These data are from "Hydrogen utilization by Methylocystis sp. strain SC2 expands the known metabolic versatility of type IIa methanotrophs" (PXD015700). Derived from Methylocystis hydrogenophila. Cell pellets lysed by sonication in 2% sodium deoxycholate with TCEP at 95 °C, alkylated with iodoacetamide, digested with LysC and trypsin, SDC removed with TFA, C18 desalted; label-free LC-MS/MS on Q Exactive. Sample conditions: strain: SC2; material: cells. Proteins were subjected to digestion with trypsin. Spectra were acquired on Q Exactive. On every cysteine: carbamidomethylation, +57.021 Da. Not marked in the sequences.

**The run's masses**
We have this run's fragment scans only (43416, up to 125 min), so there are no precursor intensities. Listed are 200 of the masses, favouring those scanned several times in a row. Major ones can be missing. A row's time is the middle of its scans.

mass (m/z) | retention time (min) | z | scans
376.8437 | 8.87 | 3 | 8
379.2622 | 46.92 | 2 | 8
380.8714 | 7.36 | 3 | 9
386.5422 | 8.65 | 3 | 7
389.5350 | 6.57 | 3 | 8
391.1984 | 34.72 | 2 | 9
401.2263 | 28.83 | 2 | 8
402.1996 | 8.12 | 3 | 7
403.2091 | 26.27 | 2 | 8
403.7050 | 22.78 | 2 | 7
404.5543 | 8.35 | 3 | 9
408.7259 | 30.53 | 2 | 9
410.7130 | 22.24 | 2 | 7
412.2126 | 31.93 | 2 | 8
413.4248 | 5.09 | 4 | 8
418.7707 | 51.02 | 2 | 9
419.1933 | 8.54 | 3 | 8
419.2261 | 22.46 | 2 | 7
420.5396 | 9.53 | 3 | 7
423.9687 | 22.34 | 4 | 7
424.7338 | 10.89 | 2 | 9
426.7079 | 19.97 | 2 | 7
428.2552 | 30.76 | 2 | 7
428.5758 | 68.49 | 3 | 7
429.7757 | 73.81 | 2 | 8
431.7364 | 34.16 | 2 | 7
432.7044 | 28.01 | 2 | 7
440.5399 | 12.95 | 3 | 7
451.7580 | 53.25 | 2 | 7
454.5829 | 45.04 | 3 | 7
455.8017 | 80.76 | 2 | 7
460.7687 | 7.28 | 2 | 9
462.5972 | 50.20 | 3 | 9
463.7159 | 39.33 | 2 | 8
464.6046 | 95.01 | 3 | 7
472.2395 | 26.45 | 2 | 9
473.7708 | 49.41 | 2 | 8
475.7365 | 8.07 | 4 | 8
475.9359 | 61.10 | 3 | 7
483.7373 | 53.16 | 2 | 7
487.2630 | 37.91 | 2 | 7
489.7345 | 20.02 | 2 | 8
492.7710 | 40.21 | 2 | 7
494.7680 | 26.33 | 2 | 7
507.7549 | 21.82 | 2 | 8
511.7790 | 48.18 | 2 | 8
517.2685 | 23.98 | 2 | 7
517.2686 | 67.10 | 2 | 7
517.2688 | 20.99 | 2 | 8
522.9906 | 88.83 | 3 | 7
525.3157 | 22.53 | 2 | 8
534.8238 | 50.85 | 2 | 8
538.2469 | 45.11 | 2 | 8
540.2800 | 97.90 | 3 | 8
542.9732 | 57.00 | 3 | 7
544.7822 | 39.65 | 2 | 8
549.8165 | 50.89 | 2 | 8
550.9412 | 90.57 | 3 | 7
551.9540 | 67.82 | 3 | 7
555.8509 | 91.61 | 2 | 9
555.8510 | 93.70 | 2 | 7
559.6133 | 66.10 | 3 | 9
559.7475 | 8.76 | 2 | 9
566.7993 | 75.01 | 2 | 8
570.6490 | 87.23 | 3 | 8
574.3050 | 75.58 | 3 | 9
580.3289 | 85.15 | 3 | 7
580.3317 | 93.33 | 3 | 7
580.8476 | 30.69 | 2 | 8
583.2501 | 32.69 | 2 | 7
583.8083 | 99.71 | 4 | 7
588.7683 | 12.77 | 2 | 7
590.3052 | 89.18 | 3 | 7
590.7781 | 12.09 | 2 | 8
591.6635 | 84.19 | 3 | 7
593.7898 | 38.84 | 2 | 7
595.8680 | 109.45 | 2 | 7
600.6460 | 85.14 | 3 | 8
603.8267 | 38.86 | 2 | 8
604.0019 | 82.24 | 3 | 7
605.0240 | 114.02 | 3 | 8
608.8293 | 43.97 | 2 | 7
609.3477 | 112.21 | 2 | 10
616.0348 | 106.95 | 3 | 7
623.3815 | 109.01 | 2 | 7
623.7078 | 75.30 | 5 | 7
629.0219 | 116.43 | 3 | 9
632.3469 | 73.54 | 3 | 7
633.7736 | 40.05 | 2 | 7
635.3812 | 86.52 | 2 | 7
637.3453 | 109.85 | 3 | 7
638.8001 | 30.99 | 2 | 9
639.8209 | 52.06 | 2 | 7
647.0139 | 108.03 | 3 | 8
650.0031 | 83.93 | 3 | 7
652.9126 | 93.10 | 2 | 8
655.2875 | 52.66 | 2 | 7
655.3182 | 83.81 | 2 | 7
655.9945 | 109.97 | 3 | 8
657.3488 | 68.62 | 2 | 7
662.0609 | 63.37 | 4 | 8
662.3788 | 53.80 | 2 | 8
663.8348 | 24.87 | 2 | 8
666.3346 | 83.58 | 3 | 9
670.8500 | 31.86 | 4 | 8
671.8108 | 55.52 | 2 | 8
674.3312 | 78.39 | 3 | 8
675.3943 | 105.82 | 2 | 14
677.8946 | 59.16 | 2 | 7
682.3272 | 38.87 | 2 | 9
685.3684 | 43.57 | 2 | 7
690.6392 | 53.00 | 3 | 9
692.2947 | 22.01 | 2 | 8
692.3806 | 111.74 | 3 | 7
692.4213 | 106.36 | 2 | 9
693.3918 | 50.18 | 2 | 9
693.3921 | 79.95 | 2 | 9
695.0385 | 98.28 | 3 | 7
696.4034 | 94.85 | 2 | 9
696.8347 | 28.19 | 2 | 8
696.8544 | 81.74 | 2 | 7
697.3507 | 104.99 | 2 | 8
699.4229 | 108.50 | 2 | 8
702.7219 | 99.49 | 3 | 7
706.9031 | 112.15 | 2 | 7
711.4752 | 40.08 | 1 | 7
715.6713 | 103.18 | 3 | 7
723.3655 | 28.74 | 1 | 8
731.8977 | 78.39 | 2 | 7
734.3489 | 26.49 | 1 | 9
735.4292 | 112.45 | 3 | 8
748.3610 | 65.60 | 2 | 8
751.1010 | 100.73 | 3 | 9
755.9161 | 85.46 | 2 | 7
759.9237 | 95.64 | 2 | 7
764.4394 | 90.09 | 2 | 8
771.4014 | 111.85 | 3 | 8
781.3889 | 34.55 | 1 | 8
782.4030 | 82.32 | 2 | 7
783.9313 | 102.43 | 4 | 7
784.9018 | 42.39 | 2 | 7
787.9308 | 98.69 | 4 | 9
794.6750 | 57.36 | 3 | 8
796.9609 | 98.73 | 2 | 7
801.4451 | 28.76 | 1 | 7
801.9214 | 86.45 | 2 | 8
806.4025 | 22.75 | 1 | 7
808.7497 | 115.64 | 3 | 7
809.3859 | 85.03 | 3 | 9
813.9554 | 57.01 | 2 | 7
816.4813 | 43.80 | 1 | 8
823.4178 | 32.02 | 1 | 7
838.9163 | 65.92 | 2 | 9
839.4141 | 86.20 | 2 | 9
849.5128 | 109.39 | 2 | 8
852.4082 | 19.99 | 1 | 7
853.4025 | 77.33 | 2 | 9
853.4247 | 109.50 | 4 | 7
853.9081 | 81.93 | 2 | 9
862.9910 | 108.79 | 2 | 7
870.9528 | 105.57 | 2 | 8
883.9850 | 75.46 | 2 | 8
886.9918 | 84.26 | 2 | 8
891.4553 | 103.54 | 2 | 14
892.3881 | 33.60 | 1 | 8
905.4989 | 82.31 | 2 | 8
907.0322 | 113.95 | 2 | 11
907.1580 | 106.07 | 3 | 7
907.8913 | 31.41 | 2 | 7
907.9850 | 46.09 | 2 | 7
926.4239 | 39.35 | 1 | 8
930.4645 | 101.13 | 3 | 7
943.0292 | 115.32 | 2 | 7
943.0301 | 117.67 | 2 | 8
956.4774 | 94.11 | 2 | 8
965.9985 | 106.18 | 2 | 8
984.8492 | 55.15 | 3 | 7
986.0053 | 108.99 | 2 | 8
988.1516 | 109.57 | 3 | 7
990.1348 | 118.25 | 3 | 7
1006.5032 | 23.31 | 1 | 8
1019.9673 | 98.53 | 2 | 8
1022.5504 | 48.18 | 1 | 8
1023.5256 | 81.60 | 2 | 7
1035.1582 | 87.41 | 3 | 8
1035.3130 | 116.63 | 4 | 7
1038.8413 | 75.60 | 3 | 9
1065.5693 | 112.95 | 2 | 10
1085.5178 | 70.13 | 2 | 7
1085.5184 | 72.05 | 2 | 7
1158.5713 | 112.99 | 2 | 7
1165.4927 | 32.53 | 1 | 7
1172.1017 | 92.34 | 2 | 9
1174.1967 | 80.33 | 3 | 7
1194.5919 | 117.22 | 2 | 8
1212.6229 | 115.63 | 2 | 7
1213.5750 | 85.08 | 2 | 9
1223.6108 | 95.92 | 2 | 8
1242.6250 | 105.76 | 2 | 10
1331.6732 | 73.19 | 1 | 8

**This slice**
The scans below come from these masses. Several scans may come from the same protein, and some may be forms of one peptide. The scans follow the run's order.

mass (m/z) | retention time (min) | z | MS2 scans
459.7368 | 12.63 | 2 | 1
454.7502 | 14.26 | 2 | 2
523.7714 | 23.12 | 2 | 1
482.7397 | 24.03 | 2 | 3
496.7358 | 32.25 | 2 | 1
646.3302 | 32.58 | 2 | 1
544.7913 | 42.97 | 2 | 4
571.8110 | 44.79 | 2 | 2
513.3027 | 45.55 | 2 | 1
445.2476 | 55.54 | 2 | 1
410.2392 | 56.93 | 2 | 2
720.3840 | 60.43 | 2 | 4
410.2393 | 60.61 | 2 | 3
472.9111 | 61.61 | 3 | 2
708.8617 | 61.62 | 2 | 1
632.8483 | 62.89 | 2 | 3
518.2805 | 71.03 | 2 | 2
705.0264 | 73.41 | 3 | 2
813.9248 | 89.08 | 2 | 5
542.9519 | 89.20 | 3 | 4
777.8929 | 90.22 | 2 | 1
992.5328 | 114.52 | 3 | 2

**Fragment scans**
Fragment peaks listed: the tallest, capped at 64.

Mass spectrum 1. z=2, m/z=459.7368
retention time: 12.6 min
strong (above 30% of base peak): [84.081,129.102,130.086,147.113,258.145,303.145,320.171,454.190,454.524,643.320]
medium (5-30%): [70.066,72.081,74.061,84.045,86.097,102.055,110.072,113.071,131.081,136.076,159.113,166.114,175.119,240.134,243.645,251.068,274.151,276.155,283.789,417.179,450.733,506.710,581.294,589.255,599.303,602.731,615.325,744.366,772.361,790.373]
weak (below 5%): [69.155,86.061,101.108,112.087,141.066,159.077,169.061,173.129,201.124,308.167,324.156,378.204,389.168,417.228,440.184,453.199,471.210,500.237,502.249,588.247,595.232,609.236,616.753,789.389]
Match: YRPPEEK (very high)
Annotated peaks: P immonium (70.066) | E-H2O immonium (84.045) | K-NH3 immonium (84.081) | K immonium (101.108) | E immonium (102.055) | R-NH3 immonium (112.087) | y1-H2O (129.102) | y1-NH3 (130.086) | Y immonium (136.076) | y1 (147.113) | y2-H2O (258.145) | y2 (276.155) | b2-NH3 (303.145) | b2 (320.171) | int PPE (324.156) | y6++ (378.204) | b3 (417.228) | precursor-H2O++ (450.733) | int PPEE (453.199) | y4 (502.249) | y5-H2O (581.294) | y5 (599.303) | a5 (615.325) | b5 (643.320) | a6 (744.366) | b6 (772.361)

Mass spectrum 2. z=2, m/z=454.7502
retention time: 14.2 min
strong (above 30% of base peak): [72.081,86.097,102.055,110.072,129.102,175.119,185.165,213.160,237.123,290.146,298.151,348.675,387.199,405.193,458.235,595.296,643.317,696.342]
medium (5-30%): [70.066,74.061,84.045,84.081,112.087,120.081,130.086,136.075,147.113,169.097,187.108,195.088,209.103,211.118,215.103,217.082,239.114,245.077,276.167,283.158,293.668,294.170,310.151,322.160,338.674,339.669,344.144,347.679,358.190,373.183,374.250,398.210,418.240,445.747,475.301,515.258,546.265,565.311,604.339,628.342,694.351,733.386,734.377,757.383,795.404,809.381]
Match: LVTHAPDR (very high)
Annotated peaks: P immonium (70.066) | V immonium (72.081) | T immonium (74.061) | L/I immonium (86.097) | H immonium (110.072) | R-NH3 immonium (112.087) | int AP (169.097) | y1 (175.119) | a2 (185.165) | int HA (209.103) | int TH-CO (211.118) | b2 (213.160) | int TH (239.114) | y2 (290.146) | y5++ (298.151) | int THA (310.151) | y6-H2O++ (339.669) | y6++ (348.675) | y3 (387.199) | y7++ (398.210) | precursor-H2O++ (445.747) | y4 (458.235) | y5 (595.296) | y6 (696.342) | b7 (734.377) | y7 (795.404)

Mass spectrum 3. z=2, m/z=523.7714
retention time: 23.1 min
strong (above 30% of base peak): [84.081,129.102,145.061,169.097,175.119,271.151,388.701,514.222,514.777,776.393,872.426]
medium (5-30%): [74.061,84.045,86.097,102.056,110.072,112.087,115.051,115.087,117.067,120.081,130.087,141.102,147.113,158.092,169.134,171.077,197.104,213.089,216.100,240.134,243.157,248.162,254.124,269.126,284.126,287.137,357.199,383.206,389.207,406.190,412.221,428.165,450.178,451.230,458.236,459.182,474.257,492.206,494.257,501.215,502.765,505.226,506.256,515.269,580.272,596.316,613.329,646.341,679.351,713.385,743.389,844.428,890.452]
Match: GGRPVEFER (very high)
Annotated peaks: E-H2O immonium (84.045) | E immonium (102.056) | R-NH3 immonium (112.087) | b2 (115.051) | F immonium (120.081) | y1-NH3 (158.092) | y1 (175.119) | a3 (243.157) | b3-NH3 (254.124) | b3 (271.151) | y2-NH3 (287.137) | y6++ (388.701) | y3 (451.230) | y7-NH3++ (458.236) | int VEFE (505.226) | y4 (580.272) | b6 (596.316) | b7 (743.389) | y6 (776.393) | a8 (844.428) | b8 (872.426)

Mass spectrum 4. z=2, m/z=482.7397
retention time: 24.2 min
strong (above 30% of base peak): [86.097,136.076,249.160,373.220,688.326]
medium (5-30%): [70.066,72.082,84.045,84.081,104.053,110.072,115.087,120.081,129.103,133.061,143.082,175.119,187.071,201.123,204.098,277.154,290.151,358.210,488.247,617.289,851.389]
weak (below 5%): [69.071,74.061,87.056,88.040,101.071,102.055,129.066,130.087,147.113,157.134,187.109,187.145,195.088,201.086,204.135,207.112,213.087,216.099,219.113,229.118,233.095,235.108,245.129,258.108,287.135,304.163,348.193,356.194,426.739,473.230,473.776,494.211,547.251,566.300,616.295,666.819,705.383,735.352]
Match: IYAEDPTR (very high)
Annotated peaks: P immonium (70.066) | T immonium (74.061) | E-H2O immonium (84.045) | L/I immonium (86.097) | D immonium (88.040) | E immonium (102.055) | Y immonium (136.076) | y1 (175.119) | int AE (201.086) | int YA-CO (207.112) | int DP (213.087) | int YA (235.108) | a2 (249.160) | b2 (277.154) | b3 (348.193) | y3-NH3 (356.194) | y3 (373.220) | y4 (488.247) | y5 (617.289) | y6 (688.326) | y7 (851.389)

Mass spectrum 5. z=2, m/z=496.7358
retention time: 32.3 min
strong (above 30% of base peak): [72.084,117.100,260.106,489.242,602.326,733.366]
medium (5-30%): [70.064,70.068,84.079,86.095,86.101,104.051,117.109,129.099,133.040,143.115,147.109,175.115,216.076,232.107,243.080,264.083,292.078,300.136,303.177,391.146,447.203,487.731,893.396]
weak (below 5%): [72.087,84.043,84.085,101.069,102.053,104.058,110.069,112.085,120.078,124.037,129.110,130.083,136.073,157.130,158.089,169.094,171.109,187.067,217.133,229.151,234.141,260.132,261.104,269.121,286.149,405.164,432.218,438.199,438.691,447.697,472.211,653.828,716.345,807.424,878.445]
Match: VCMLGEQR (very high)
Annotated peaks: E-H2O immonium (84.043) | L/I immonium (86.095) | M immonium (104.051) | b2 (260.106) | int CM-CO (264.083) | y2-NH3 (286.149) | int CM (292.078) | y2 (303.177) | b3 (391.146) | int CML (405.164) | y3 (432.218) | y7-H2O++ (438.199) | y7-NH3++ (438.691) | y7++ (447.203) | y4-NH3 (472.211) | precursor-H2O++ (487.731) | y4 (489.242) | y5 (602.326) | y6-NH3 (716.345) | y6 (733.366) | y7 (893.396)

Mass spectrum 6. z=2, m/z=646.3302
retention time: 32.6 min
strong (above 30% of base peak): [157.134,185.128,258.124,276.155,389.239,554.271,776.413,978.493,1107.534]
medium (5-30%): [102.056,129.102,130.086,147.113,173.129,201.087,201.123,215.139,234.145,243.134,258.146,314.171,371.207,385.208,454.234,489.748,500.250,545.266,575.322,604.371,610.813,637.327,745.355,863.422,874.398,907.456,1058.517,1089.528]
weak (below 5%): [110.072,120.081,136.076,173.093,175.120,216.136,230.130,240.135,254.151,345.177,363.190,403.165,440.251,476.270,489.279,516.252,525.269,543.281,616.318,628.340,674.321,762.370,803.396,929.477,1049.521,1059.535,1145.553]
Match: AIEAMGDKIESK (very high)
Annotated peaks: E immonium (102.056) | y1-H2O (129.102) | y1-NH3 (130.086) | y1 (147.113) | a2 (157.134) | int EA-CO (173.093) | b2 (185.128) | int EA (201.087) | int IE-CO (215.139) | y2-H2O (216.136) | y2 (234.145) | int IE (243.134) | b3 (314.171) | y3-H2O (345.177) | y3 (363.190) | b4 (385.208) | y8++ (454.234) | y4 (476.270) | y9++ (489.748) | b5 (516.252) | y10-H2O++ (545.266) | y10++ (554.271) | y5 (604.371) | y11++ (610.813) | precursor-H2O++ (637.327) | y7 (776.413) | y8 (907.456) | b9 (929.477) | y9 (978.493) | b10 (1058.517) | y10-H2O (1089.528) | y10 (1107.534) | b11 (1145.553)

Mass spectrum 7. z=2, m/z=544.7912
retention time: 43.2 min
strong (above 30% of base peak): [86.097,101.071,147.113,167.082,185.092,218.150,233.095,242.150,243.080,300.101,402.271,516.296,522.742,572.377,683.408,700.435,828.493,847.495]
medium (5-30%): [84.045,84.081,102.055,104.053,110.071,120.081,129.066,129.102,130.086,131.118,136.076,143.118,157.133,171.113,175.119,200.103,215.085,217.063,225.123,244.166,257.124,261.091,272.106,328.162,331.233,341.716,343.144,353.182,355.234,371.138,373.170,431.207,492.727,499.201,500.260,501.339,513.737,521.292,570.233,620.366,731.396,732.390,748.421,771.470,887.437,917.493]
Match: EMGAQAVALAK (very high)
Annotated peaks: E-H2O immonium (84.045) | K-NH3 immonium (84.081) | L/I immonium (86.097) | Q immonium (101.071) | a1 (102.055) | M immonium (104.053) | int GA (129.066) | y1-H2O (129.102) | y1-NH3 (130.086) | int AV-CO (143.118) | y1 (147.113) | int AV (171.113) | int AQ (200.103) | y2 (218.150) | a2 (233.095) | int AVA (242.150) | b2-H2O (243.080) | int GAQ (257.124) | b2 (261.091) | b3-H2O (300.101) | int GAQA (328.162) | y3 (331.233) | int AVAL (355.234) | b4-H2O (371.138) | y4 (402.271) | b5-H2O (499.201) | y5 (501.339) | b6-H2O (570.233) | y6 (572.377) | y7-NH3 (683.408) | y7 (700.435) | y8 (771.470) | y9 (828.493)

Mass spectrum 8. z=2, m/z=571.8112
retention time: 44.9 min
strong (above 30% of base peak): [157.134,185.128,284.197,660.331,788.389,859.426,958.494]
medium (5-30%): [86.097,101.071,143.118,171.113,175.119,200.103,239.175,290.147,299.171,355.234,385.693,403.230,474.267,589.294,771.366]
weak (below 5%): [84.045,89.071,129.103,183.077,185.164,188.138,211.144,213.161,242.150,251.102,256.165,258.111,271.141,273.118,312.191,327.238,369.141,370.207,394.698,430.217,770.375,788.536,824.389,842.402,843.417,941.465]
Match: AIVAQADALDR (very high)
Annotated peaks: Q-NH3 immonium (84.045) | L/I immonium (86.097) | Q immonium (101.071) | int VA-CO (143.118) | a2 (157.134) | int VA (171.113) | y1 (175.119) | b2 (185.128) | int IV-CO (185.164) | int AQ (200.103) | int IV (213.161) | int AQA (271.141) | y2-NH3 (273.118) | b3 (284.197) | y2 (290.147) | int VAQ (299.171) | a4 (327.238) | b4 (355.234) | int VAQA (370.207) | y7-H2O++ (385.693) | y7++ (394.698) | y3 (403.230) | y8++ (430.217) | y4 (474.267) | y5 (589.294) | y6 (660.331) | y7-H2O (770.375) | y7-NH3 (771.366) | y7 (788.389) | y8-NH3 (842.402) | y8 (859.426) | y9-NH3 (941.465) | y9 (958.494)

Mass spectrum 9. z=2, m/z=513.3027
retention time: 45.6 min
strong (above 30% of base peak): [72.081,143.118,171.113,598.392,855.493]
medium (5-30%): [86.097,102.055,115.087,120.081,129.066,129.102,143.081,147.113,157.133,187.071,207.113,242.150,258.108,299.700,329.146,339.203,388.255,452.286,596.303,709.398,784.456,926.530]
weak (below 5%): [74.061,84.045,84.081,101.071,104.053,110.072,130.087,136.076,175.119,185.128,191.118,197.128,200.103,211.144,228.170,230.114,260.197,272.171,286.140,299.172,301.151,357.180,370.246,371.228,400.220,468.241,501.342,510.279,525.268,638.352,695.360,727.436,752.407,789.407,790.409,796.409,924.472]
Match: VAAGEPLQLK (very high)
Annotated peaks: V immonium (72.081) | E-H2O immonium (84.045) | K-NH3 immonium (84.081) | L/I immonium (86.097) | Q immonium (101.071) | E immonium (102.055) | int AA-CO (115.087) | int AG (129.066) | y1-H2O (129.102) | y1-NH3 (130.087) | int AA (143.081) | a2 (143.118) | y1 (147.113) | b2 (171.113) | int GE (187.071) | int AAG (200.103) | int PL (211.144) | b3 (242.150) | int AGE (258.108) | y2 (260.197) | b4 (299.172) | y5++ (299.700) | int AAGE (329.146) | int PLQ (339.203) | y3-H2O (370.246) | y3-NH3 (371.228) | y3 (388.255) | int PLQL (452.286) | y4 (501.342) | b6 (525.268) | y5 (598.392) | b7 (638.352) | y6 (727.436) | y7 (784.456) | y8 (855.493) | y9 (926.530)

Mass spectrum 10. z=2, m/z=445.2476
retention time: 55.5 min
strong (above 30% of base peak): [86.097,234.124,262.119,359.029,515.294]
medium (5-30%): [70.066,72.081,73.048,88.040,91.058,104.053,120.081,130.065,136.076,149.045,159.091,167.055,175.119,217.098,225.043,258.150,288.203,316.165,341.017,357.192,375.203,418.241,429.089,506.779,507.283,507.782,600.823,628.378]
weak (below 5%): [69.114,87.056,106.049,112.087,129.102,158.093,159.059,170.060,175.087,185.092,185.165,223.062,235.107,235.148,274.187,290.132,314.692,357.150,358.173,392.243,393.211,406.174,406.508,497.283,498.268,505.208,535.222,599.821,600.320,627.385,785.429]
Match: NFLPSVGR (high)
Annotated peaks: P immonium (70.066) | V immonium (72.081) | L/I immonium (86.097) | a1 (87.056) | R-NH3 immonium (112.087) | F immonium (120.081) | y1-NH3 (158.093) | y1 (175.119) | int PS (185.092) | a2 (234.124) | y5++ (258.150) | b2 (262.119) | y6++ (314.692) | b3-H2O (357.192) | b3-NH3 (358.173) | b3 (375.203) | y4 (418.241) | y5-H2O (497.283) | y5-NH3 (498.268) | y5 (515.294) | y6 (628.378)

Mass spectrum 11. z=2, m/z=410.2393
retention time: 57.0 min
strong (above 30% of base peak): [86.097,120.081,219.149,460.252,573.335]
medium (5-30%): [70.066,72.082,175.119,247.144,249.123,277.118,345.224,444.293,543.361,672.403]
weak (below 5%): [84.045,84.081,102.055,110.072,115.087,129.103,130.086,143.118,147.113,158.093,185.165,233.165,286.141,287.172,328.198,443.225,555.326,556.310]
Match: FVIDGIR (very high)
Annotated peaks: V immonium (72.082) | L/I immonium (86.097) | F immonium (120.081) | y1-NH3 (158.093) | y1 (175.119) | a2 (219.149) | b2 (247.144) | int IDG (286.141) | y5++ (287.172) | y3-NH3 (328.198) | y3 (345.224) | y4-NH3 (443.225) | y4 (460.252) | y5-H2O (555.326) | y5-NH3 (556.310) | y5 (573.335) | y6 (672.403)

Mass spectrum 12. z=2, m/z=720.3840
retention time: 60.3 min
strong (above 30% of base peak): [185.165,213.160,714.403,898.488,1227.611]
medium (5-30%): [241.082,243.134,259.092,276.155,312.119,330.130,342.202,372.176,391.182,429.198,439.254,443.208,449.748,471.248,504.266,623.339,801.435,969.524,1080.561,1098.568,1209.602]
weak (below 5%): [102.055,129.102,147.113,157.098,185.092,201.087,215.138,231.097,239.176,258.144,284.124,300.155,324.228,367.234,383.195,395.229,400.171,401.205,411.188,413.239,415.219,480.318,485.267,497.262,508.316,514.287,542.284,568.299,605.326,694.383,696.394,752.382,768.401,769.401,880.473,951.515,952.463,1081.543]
Match: VIEEAPSPLLDEK (very high)
Annotated peaks: E immonium (102.055) | y1-H2O (129.102) | y1 (147.113) | int PS-CO (157.098) | int PS (185.092) | a2 (185.165) | int EA (201.087) | b2 (213.160) | int IE-CO (215.138) | int EE-CO (231.097) | int EE-H2O (241.082) | int IE (243.134) | y2-H2O (258.144) | int EE (259.092) | y2 (276.155) | int EEA-H2O (312.119) | int PLL (324.228) | int EEA (330.130) | b3 (342.202) | int IEE (372.176) | y3 (391.182) | int PSPL (395.229) | int PLLD (439.254) | y8++ (449.748) | b4 (471.248) | y9++ (485.267) | y4 (504.266) | int PSPLL (508.316) | a5 (514.287) | b5 (542.284) | int PLLDE (568.299) | int PSPLLD (623.339) | y6-H2O (696.394) | y6 (714.403) | y7 (801.435) | y8-H2O (880.473) | y8 (898.488) | y9-H2O (951.515) | y9 (969.524) | y10-H2O (1080.561) | y10-NH3 (1081.543) | y10 (1098.568) | y11-H2O (1209.602) | y11 (1227.611)

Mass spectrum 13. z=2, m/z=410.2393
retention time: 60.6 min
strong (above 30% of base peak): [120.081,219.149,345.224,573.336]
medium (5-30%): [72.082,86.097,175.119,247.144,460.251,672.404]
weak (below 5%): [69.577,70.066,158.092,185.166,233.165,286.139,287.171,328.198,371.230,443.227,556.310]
The same precursor as scan 11, but 4 min later. The peaks in common include that scan's b2, y1, y3, y4, y5, y5++ and y6.
Match: FVIDGIR (very high)
Annotated peaks: V immonium (72.082) | L/I immonium (86.097) | F immonium (120.081) | y1-NH3 (158.092) | y1 (175.119) | a2 (219.149) | b2 (247.144) | int IDG (286.139) | y5++ (287.171) | y3-NH3 (328.198) | y3 (345.224) | y4-NH3 (443.227) | y4 (460.251) | y5-NH3 (556.310) | y5 (573.336) | y6 (672.404)

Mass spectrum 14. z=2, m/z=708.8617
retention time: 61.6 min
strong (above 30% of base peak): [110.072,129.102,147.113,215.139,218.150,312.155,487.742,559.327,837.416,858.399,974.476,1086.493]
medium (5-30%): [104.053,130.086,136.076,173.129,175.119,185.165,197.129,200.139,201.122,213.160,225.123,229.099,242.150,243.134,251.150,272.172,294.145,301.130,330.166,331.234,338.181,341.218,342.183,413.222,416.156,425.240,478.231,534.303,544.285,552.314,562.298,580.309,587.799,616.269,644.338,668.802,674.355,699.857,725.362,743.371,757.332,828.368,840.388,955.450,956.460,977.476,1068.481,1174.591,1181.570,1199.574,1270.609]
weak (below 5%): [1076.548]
Match: EISIHYDPMIAK (very high)
Annotated peaks: M immonium (104.053) | H immonium (110.072) | y1-H2O (129.102) | y1-NH3 (130.086) | Y immonium (136.076) | y1 (147.113) | y2-H2O (200.139) | y2-NH3 (201.122) | a2 (215.139) | y2 (218.150) | b2-H2O (225.123) | int PM (229.099) | b2 (243.134) | int IH (251.150) | int HY (301.130) | b3-H2O (312.155) | b3 (330.166) | y3 (331.234) | int SIH (338.181) | int PMI (342.183) | int PMIA (413.222) | int HYD (416.156) | b4-H2O (425.240) | b8++ (478.231) | y8++ (487.742) | y9++ (544.285) | a5 (552.314) | y5 (559.327) | b5-H2O (562.298) | b5 (580.309) | y10++ (587.799) | y11++ (644.338) | y6 (674.355) | precursor-H2O++ (699.857) | b6-H2O (725.362) | b6 (743.371) | y7 (837.416) | b7-H2O (840.388) | b7 (858.399) | b8 (955.450) | y8-H2O (956.460) | y8 (974.476) | b9-H2O (1068.481) | b9 (1086.493) | y10 (1174.591) | b10-H2O (1181.570) | b10 (1199.574) | b11 (1270.609)

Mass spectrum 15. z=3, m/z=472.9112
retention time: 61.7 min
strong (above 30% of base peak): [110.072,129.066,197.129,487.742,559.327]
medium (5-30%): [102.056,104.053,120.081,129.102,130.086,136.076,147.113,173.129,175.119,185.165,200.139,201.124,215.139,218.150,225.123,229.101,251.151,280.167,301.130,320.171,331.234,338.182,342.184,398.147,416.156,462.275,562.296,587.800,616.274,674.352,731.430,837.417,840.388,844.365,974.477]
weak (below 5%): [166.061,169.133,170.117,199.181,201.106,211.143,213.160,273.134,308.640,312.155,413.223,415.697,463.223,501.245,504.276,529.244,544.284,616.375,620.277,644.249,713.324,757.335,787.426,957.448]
Same neutral mass as scan 14, at another charge and at about the same time. Recurring here: that scan's y3, y5, y6, y7, y8, y8++, y9++ and y10++.
Match: EISIHYDPMIAK (very high)
Annotated peaks: a1 (102.056) | M immonium (104.053) | H immonium (110.072) | y1-H2O (129.102) | y1-NH3 (130.086) | Y immonium (136.076) | y1 (147.113) | y2-H2O (200.139) | int PM-CO (201.106) | y2-NH3 (201.124) | a2 (215.139) | y2 (218.150) | b2-H2O (225.123) | int PM (229.101) | int IH (251.151) | int HY-CO (273.134) | y5++ (280.167) | int HY (301.130) | b3-H2O (312.155) | int SIH-H2O (320.171) | y3 (331.234) | int SIH (338.182) | int PMI (342.184) | int PMIA (413.223) | int HYD (416.156) | y4 (462.275) | y8++ (487.742) | int SIHY (501.245) | int IHYD (529.244) | y9++ (544.284) | y5 (559.327) | b5-H2O (562.296) | y10++ (587.800) | y6 (674.352) | y7 (837.417) | b7-H2O (840.388) | y8-NH3 (957.448) | y8 (974.477)

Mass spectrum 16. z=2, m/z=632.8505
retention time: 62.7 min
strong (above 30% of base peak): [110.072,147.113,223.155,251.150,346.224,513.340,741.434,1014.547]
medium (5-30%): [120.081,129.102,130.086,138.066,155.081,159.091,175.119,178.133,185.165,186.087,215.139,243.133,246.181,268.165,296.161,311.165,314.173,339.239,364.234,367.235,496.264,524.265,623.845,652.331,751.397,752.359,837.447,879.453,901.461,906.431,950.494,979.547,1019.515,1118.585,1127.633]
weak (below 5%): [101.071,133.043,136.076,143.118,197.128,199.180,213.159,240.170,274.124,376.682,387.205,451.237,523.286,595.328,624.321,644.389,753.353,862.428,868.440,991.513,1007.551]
Match: HLLCPMPGLVK (very high)
Annotated peaks: H immonium (110.072) | y1-H2O (129.102) | y1-NH3 (130.086) | C(cam) immonium (133.043) | y1 (147.113) | int PG (155.081) | int LV-CO (185.165) | int LV (213.159) | a2 (223.155) | y2 (246.181) | b2 (251.150) | int PGL (268.165) | int LC (274.124) | b5++ (311.165) | b3-H2O (346.224) | b3 (364.234) | int PGLV (367.235) | b6++ (376.682) | int LLC (387.205) | y8++ (451.237) | y5 (513.340) | b4 (524.265) | int PMPGLV (595.328) | precursor-H2O++ (623.845) | y7 (741.434) | b6 (752.359) | y8 (901.461) | b8 (906.431) | y9 (1014.547) | b9 (1019.515) | b10 (1118.585) | y10 (1127.633)

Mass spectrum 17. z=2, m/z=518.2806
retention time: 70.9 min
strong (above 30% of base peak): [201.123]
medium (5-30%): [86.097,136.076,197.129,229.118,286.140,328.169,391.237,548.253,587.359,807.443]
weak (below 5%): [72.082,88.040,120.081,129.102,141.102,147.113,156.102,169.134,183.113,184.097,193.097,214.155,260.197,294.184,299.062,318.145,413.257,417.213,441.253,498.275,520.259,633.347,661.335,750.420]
Match: DIGYPVMLK (very high)
Annotated peaks: V immonium (72.082) | L/I immonium (86.097) | a1 (88.040) | y1-H2O (129.102) | Y immonium (136.076) | y1 (147.113) | int PV-CO (169.134) | int PV (197.129) | a2 (201.123) | b2 (229.118) | y2 (260.197) | b3 (286.140) | y5++ (294.184) | int GYP (318.145) | int PVM (328.169) | y3 (391.237) | int GYPV (417.213) | int PVML (441.253) | y5 (587.359) | y6 (750.420) | y7 (807.443)

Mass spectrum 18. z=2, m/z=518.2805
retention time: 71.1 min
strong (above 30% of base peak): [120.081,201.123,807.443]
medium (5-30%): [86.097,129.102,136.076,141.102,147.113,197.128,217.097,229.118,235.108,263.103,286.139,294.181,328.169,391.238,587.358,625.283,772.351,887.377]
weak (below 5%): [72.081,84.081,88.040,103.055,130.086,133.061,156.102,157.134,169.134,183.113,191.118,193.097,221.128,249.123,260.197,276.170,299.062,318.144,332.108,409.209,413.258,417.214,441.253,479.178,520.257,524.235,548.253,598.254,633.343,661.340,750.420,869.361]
Same precursor as scan 17 and at about the same time. Recurring here: that scan's b3, y1, y2, y3, y5, y5++, y6 and y7.
Match: DIGYPVMLK (very high)
Annotated peaks: V immonium (72.081) | K-NH3 immonium (84.081) | L/I immonium (86.097) | a1 (88.040) | y1-H2O (129.102) | y1-NH3 (130.086) | Y immonium (136.076) | y1 (147.113) | int PV-CO (169.134) | int PV (197.128) | a2 (201.123) | b2 (229.118) | y2 (260.197) | b3 (286.139) | y5++ (294.181) | int GYP (318.144) | int PVM (328.169) | y3 (391.238) | int GYPV (417.214) | int PVML (441.253) | y5 (587.358) | y6 (750.420) | y7 (807.443)

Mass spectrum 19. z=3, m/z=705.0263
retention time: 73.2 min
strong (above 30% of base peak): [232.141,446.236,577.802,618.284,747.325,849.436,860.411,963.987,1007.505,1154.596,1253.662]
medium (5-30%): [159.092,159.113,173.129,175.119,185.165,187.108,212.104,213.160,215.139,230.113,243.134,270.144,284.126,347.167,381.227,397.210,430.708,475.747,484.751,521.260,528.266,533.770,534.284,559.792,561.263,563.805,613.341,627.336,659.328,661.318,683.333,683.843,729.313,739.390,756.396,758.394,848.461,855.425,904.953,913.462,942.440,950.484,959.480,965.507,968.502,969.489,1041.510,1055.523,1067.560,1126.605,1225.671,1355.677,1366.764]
Match: VSTQWRPGELVLEGDVDGR (very high)
Annotated peaks: W immonium (159.092) | a2 (159.113) | y1 (175.119) | int LV-CO (185.165) | b2 (187.108) | int TQ-H2O (212.104) | int LV (213.160) | int EL-CO (215.139) | int TQ (230.113) | y2 (232.141) | int EL (243.134) | b3-H2O (270.144) | int PGE (284.126) | y3 (347.167) | int PGEL (397.210) | y8++ (430.708) | y4 (446.236) | b9++ (521.260) | y5 (561.263) | b10++ (577.802) | y6 (618.284) | b11++ (627.336) | y7-H2O (729.313) | b13-H2O++ (739.390) | y7 (747.325) | y14++ (756.396) | b6 (758.394) | y15++ (849.436) | y8 (860.411) | y16-NH3++ (904.953) | y16++ (913.462) | y9 (959.480) | y17++ (963.987) | y18++ (1007.505) | b9 (1041.510) | a10 (1126.605) | b10 (1154.596) | a11 (1225.671) | b11 (1253.662) | y13 (1355.677)

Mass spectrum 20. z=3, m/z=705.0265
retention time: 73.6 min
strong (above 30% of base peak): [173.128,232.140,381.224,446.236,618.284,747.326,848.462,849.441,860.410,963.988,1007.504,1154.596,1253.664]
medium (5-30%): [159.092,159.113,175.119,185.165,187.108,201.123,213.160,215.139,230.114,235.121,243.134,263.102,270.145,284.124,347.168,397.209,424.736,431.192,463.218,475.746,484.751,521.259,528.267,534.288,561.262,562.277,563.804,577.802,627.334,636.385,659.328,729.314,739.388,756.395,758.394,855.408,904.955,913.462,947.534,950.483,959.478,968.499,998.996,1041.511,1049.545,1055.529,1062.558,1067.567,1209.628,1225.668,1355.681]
Same precursor as scan 19 and at about the same time. The peaks in common include scan 19's y8, y9, y13, y14++, y15++, y16++, y17++ and y18++.
Match: VSTQWRPGELVLEGDVDGR (very high)
Annotated peaks: W immonium (159.092) | a2 (159.113) | y1 (175.119) | int LV-CO (185.165) | b2 (187.108) | int LV (213.160) | int EL-CO (215.139) | int TQ (230.114) | y2 (232.140) | int EL (243.134) | b3-H2O (270.145) | int PGE (284.124) | y3 (347.168) | int PGEL (397.209) | y4 (446.236) | b9++ (521.259) | y10-NH3++ (528.267) | y5 (561.262) | b10++ (577.802) | y6 (618.284) | b11++ (627.334) | y7-H2O (729.314) | b13-H2O++ (739.388) | y7 (747.326) | y14++ (756.395) | b6 (758.394) | y15++ (849.441) | y8 (860.410) | y16-NH3++ (904.955) | y16++ (913.462) | y9 (959.478) | y17++ (963.988) | y18-NH3++ (998.996) | y18++ (1007.504) | b9 (1041.511) | y10-NH3 (1055.529) | b10 (1154.596) | a11 (1225.668) | b11 (1253.664) | y13 (1355.681)
Another precursor seems to contribute: SIFDVPDAALPHK [z=2] - b2 (201.123) | y3 (381.224) | b4 (463.218) | y6 (636.385) | y8 (848.462) | y9 (947.534) | y10 (1062.558) | y11 (1209.628)

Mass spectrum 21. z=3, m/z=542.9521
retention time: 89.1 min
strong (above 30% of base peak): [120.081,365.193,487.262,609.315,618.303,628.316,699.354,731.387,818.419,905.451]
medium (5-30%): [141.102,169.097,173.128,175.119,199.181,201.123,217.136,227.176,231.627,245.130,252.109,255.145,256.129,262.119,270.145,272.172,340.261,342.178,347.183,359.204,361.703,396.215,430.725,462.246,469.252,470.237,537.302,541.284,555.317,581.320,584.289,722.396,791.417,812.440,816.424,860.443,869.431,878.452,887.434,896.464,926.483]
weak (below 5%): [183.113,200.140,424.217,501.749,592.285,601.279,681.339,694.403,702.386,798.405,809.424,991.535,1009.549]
Match: HNIPFLSSLMQSPR (very high)
Annotated peaks: F immonium (120.081) | int LS-CO (173.128) | y1 (175.119) | int LS-H2O (183.113) | int LS (201.123) | int PF-CO (217.136) | b4++ (231.627) | int PF (245.130) | b2 (252.109) | y2-NH3 (255.145) | y2 (272.172) | y3-NH3 (342.178) | b3-H2O (347.183) | y3 (359.204) | b6++ (361.703) | b3 (365.193) | b7-H2O++ (396.215) | b4 (462.246) | y4-H2O (469.252) | y4-NH3 (470.237) | y4 (487.262) | a5 (581.320) | b5-NH3 (592.285) | y5-NH3 (601.279) | b5 (609.315) | y5 (618.303) | a6 (694.403) | b6 (722.396) | y6 (731.387) | b7-H2O (791.417) | b7 (809.424) | y7 (818.419) | b8-H2O (878.452) | y8-H2O (887.434) | b8 (896.464) | y8 (905.451) | b9-H2O (991.535) | b9 (1009.549)

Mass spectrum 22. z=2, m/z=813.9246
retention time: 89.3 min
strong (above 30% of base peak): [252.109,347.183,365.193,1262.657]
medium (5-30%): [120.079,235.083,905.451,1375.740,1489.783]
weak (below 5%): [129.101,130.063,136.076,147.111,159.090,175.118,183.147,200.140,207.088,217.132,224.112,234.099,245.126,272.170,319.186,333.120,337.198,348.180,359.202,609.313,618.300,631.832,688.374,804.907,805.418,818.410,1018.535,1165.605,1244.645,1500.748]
The same neutral mass as scan 21, at another charge and at about the same time. Shared peaks include scan 21's b2, b3, b5, y1, y2, y3, y5 and y8.
Match: HNIPFLSSLMQSPR (very high)
Annotated peaks: F immonium (120.079) | y1 (175.118) | int PF-CO (217.132) | a2 (224.112) | b2-H2O (234.099) | b2-NH3 (235.083) | int PF (245.126) | b2 (252.109) | y2 (272.170) | a3 (337.198) | b3-H2O (347.183) | y3 (359.202) | b3 (365.193) | b5 (609.313) | y5 (618.300) | y11++ (631.832) | y12++ (688.374) | precursor-NH3++ (805.418) | y8 (905.451) | y9 (1018.535) | y10 (1165.605) | y11-H2O (1244.645) | y11 (1262.657) | y12 (1375.740) | y13 (1489.783)

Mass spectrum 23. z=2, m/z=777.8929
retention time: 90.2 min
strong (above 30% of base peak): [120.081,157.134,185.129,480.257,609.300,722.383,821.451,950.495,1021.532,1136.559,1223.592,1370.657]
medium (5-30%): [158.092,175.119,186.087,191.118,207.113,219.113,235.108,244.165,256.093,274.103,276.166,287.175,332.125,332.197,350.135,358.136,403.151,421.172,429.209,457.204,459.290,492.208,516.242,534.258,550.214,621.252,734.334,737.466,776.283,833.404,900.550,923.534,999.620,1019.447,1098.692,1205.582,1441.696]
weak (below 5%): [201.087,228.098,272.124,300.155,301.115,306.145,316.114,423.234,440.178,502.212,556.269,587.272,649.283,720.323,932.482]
Match: VAFTDAEVIEGFTR (very high)
Annotated peaks: F immonium (120.081) | y1-NH3 (158.092) | y1 (175.119) | int AF-CO (191.118) | int AE (201.087) | int AF (219.113) | y2 (276.166) | int AEV (300.155) | int GFT (306.145) | int DAE (316.114) | y3 (423.234) | y4 (480.257) | b5-H2O (516.242) | b5 (534.258) | y5 (609.300) | y6 (722.383) | b7 (734.334) | y7 (821.451) | b8 (833.404) | y8-H2O (932.482) | y8 (950.495) | y9 (1021.532) | y10 (1136.559)

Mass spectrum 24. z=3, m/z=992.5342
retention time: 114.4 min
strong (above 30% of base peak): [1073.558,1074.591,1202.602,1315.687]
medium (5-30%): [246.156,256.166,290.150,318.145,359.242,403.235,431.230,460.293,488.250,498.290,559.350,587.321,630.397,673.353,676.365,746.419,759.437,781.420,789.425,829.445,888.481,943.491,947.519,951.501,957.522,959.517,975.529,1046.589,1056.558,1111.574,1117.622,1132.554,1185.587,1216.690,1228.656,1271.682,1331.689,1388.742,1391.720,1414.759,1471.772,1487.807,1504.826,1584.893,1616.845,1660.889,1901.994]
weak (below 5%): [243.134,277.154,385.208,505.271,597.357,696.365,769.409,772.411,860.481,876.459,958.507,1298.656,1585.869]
Match: KFASAANVSVVPGYLGVIENAEEAVTIAR (very high)
Annotated peaks: int IE (243.134) | y2 (246.156) | int YL (277.154) | int PGY (318.145) | y3 (359.242) | int PGYL (431.230) | y4 (460.293) | b5-NH3 (488.250) | b5 (505.271) | y5 (559.350) | int PGYLGV (587.321) | y6 (630.397) | b14++ (696.365) | y7 (759.437) | b8-NH3 (772.411) | b16++ (781.420) | b8 (789.425) | b9 (876.459) | y8 (888.481) | y18++ (951.501) | b10-H2O (957.522) | b10-NH3 (958.507) | y9 (959.517) | b10 (975.529) | y10 (1073.558) | b11 (1074.591) | y11-NH3 (1185.587) | y11 (1202.602) | b13 (1228.656) | y25++ (1271.682) | y12-NH3 (1298.656) | y12 (1315.687) | b14 (1391.720) | y13 (1414.759) | y14 (1471.772) | b15-NH3 (1487.807) | b15 (1504.826) | b17 (1660.889) | y18 (1901.994)

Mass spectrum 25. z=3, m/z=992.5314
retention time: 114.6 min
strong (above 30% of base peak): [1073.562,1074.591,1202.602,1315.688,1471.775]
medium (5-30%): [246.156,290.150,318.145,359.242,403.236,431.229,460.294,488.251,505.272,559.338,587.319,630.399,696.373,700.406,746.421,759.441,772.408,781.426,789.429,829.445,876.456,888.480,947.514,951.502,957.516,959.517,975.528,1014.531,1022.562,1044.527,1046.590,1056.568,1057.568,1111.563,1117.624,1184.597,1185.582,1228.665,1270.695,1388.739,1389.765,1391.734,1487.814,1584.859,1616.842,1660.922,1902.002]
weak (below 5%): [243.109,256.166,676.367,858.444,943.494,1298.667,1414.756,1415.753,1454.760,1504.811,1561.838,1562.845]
The same precursor as scan 24 and at about the same time. Recurring here: that scan's y9, y10, y11, y12, y13, y14, y18 and y18++.
Match: KFASAANVSVVPGYLGVIENAEEAVTIAR (very high)
Annotated peaks: y2 (246.156) | int PGY (318.145) | y3 (359.242) | int PGYL (431.229) | y4 (460.294) | b5-NH3 (488.251) | b5 (505.272) | int PGYLGV (587.319) | y6 (630.399) | b14++ (696.373) | y7 (759.441) | b8-NH3 (772.408) | b16++ (781.426) | b8 (789.429) | b9-H2O (858.444) | b9 (876.456) | y8 (888.480) | y18++ (951.502) | b10-H2O (957.516) | y9 (959.517) | b10 (975.528) | b11-NH3 (1057.568) | y10 (1073.562) | b11 (1074.591) | y11-H2O (1184.597) | y11-NH3 (1185.582) | y11 (1202.602) | b13 (1228.665) | y12-NH3 (1298.667) | y12 (1315.688) | b14 (1391.734) | y13 (1414.756) | y13 isotope (1415.753) | y14-NH3 (1454.760) | y14 (1471.775) | b15 (1504.811) | b16 (1561.838) | b16 isotope (1562.845) | y15 (1584.859) | b17 (1660.922) | y18 (1902.002)

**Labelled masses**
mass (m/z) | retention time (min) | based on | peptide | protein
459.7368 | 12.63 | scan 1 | YRPPEEK | propionyl-CoA carboxylase (A0ABX6EE67)
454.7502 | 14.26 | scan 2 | LVTHAPDR | propionyl-CoA carboxylase (A0ABX6EE67)
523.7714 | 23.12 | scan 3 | GGRPVEFER | propionyl-CoA carboxylase (A0ABX6EE67)
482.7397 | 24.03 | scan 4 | IYAEDPTR | propionyl-CoA carboxylase (A0ABX6EE67)
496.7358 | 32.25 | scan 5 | VCMLGEQR | a variant or close relative of propionyl-CoA carboxylase (A0ABX6EE67)
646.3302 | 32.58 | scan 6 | AIEAMGDKIESK | propionyl-CoA carboxylase (A0ABX6EE67)
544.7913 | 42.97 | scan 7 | EMGAQAVALAK | a variant or close relative of propionyl-CoA carboxylase (A0ABX6EE67)
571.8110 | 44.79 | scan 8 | AIVAQADALDR | propionyl-CoA carboxylase (A0ABX6EE67)
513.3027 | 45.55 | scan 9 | VAAGEPLQLK | propionyl-CoA carboxylase (A0ABX6EE67)
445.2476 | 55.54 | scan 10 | NFLPSVGR | propionyl-CoA carboxylase (A0ABX6EE67)
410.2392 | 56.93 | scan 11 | FVIDGIR | propionyl-CoA carboxylase (A0ABX6EE67)
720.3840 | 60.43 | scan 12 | VIEEAPSPLLDEK | propionyl-CoA carboxylase (A0ABX6EE67)
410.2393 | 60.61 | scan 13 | FVIDGIR | propionyl-CoA carboxylase (A0ABX6EE67)
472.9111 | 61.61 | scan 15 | EISIHYDPMIAK | propionyl-CoA carboxylase (A0ABX6EE67)
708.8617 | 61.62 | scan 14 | EISIHYDPMIAK | propionyl-CoA carboxylase (A0ABX6EE67)
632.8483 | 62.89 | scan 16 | HLLCPMPGLVK | propionyl-CoA carboxylase (A0ABX6EE67)
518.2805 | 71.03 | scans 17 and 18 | DIGYPVMLK | propionyl-CoA carboxylase (A0ABX6EE67)
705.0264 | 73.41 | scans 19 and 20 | VSTQWRPGELVLEGDVDGR | propionyl-CoA carboxylase (A0ABX6EE67)
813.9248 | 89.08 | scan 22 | HNIPFLSSLMQSPR | propionyl-CoA carboxylase (A0ABX6EE67)
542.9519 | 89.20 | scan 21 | HNIPFLSSLMQSPR | propionyl-CoA carboxylase (A0ABX6EE67)
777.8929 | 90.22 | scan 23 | VAFTDAEVIEGFTR | propionyl-CoA carboxylase (A0ABX6EE67)
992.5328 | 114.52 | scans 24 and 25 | KFASAANVSVVPGYLGVIENAEEAVTIAR | propionyl-CoA carboxylase (A0ABX6EE67)

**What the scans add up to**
- Scans 1, 2, 3, 4, 5, 6, 7, 8, 9, 10, 11, 12, 13, 14, 15, 16, 17, 18, 19, 20, 21, 22, 23, 24 and 25: 19 peptides of propionyl-CoA carboxylase (F7D13_03330, A0ABX6EE67, Methylocystis rosea) or of its close relatives.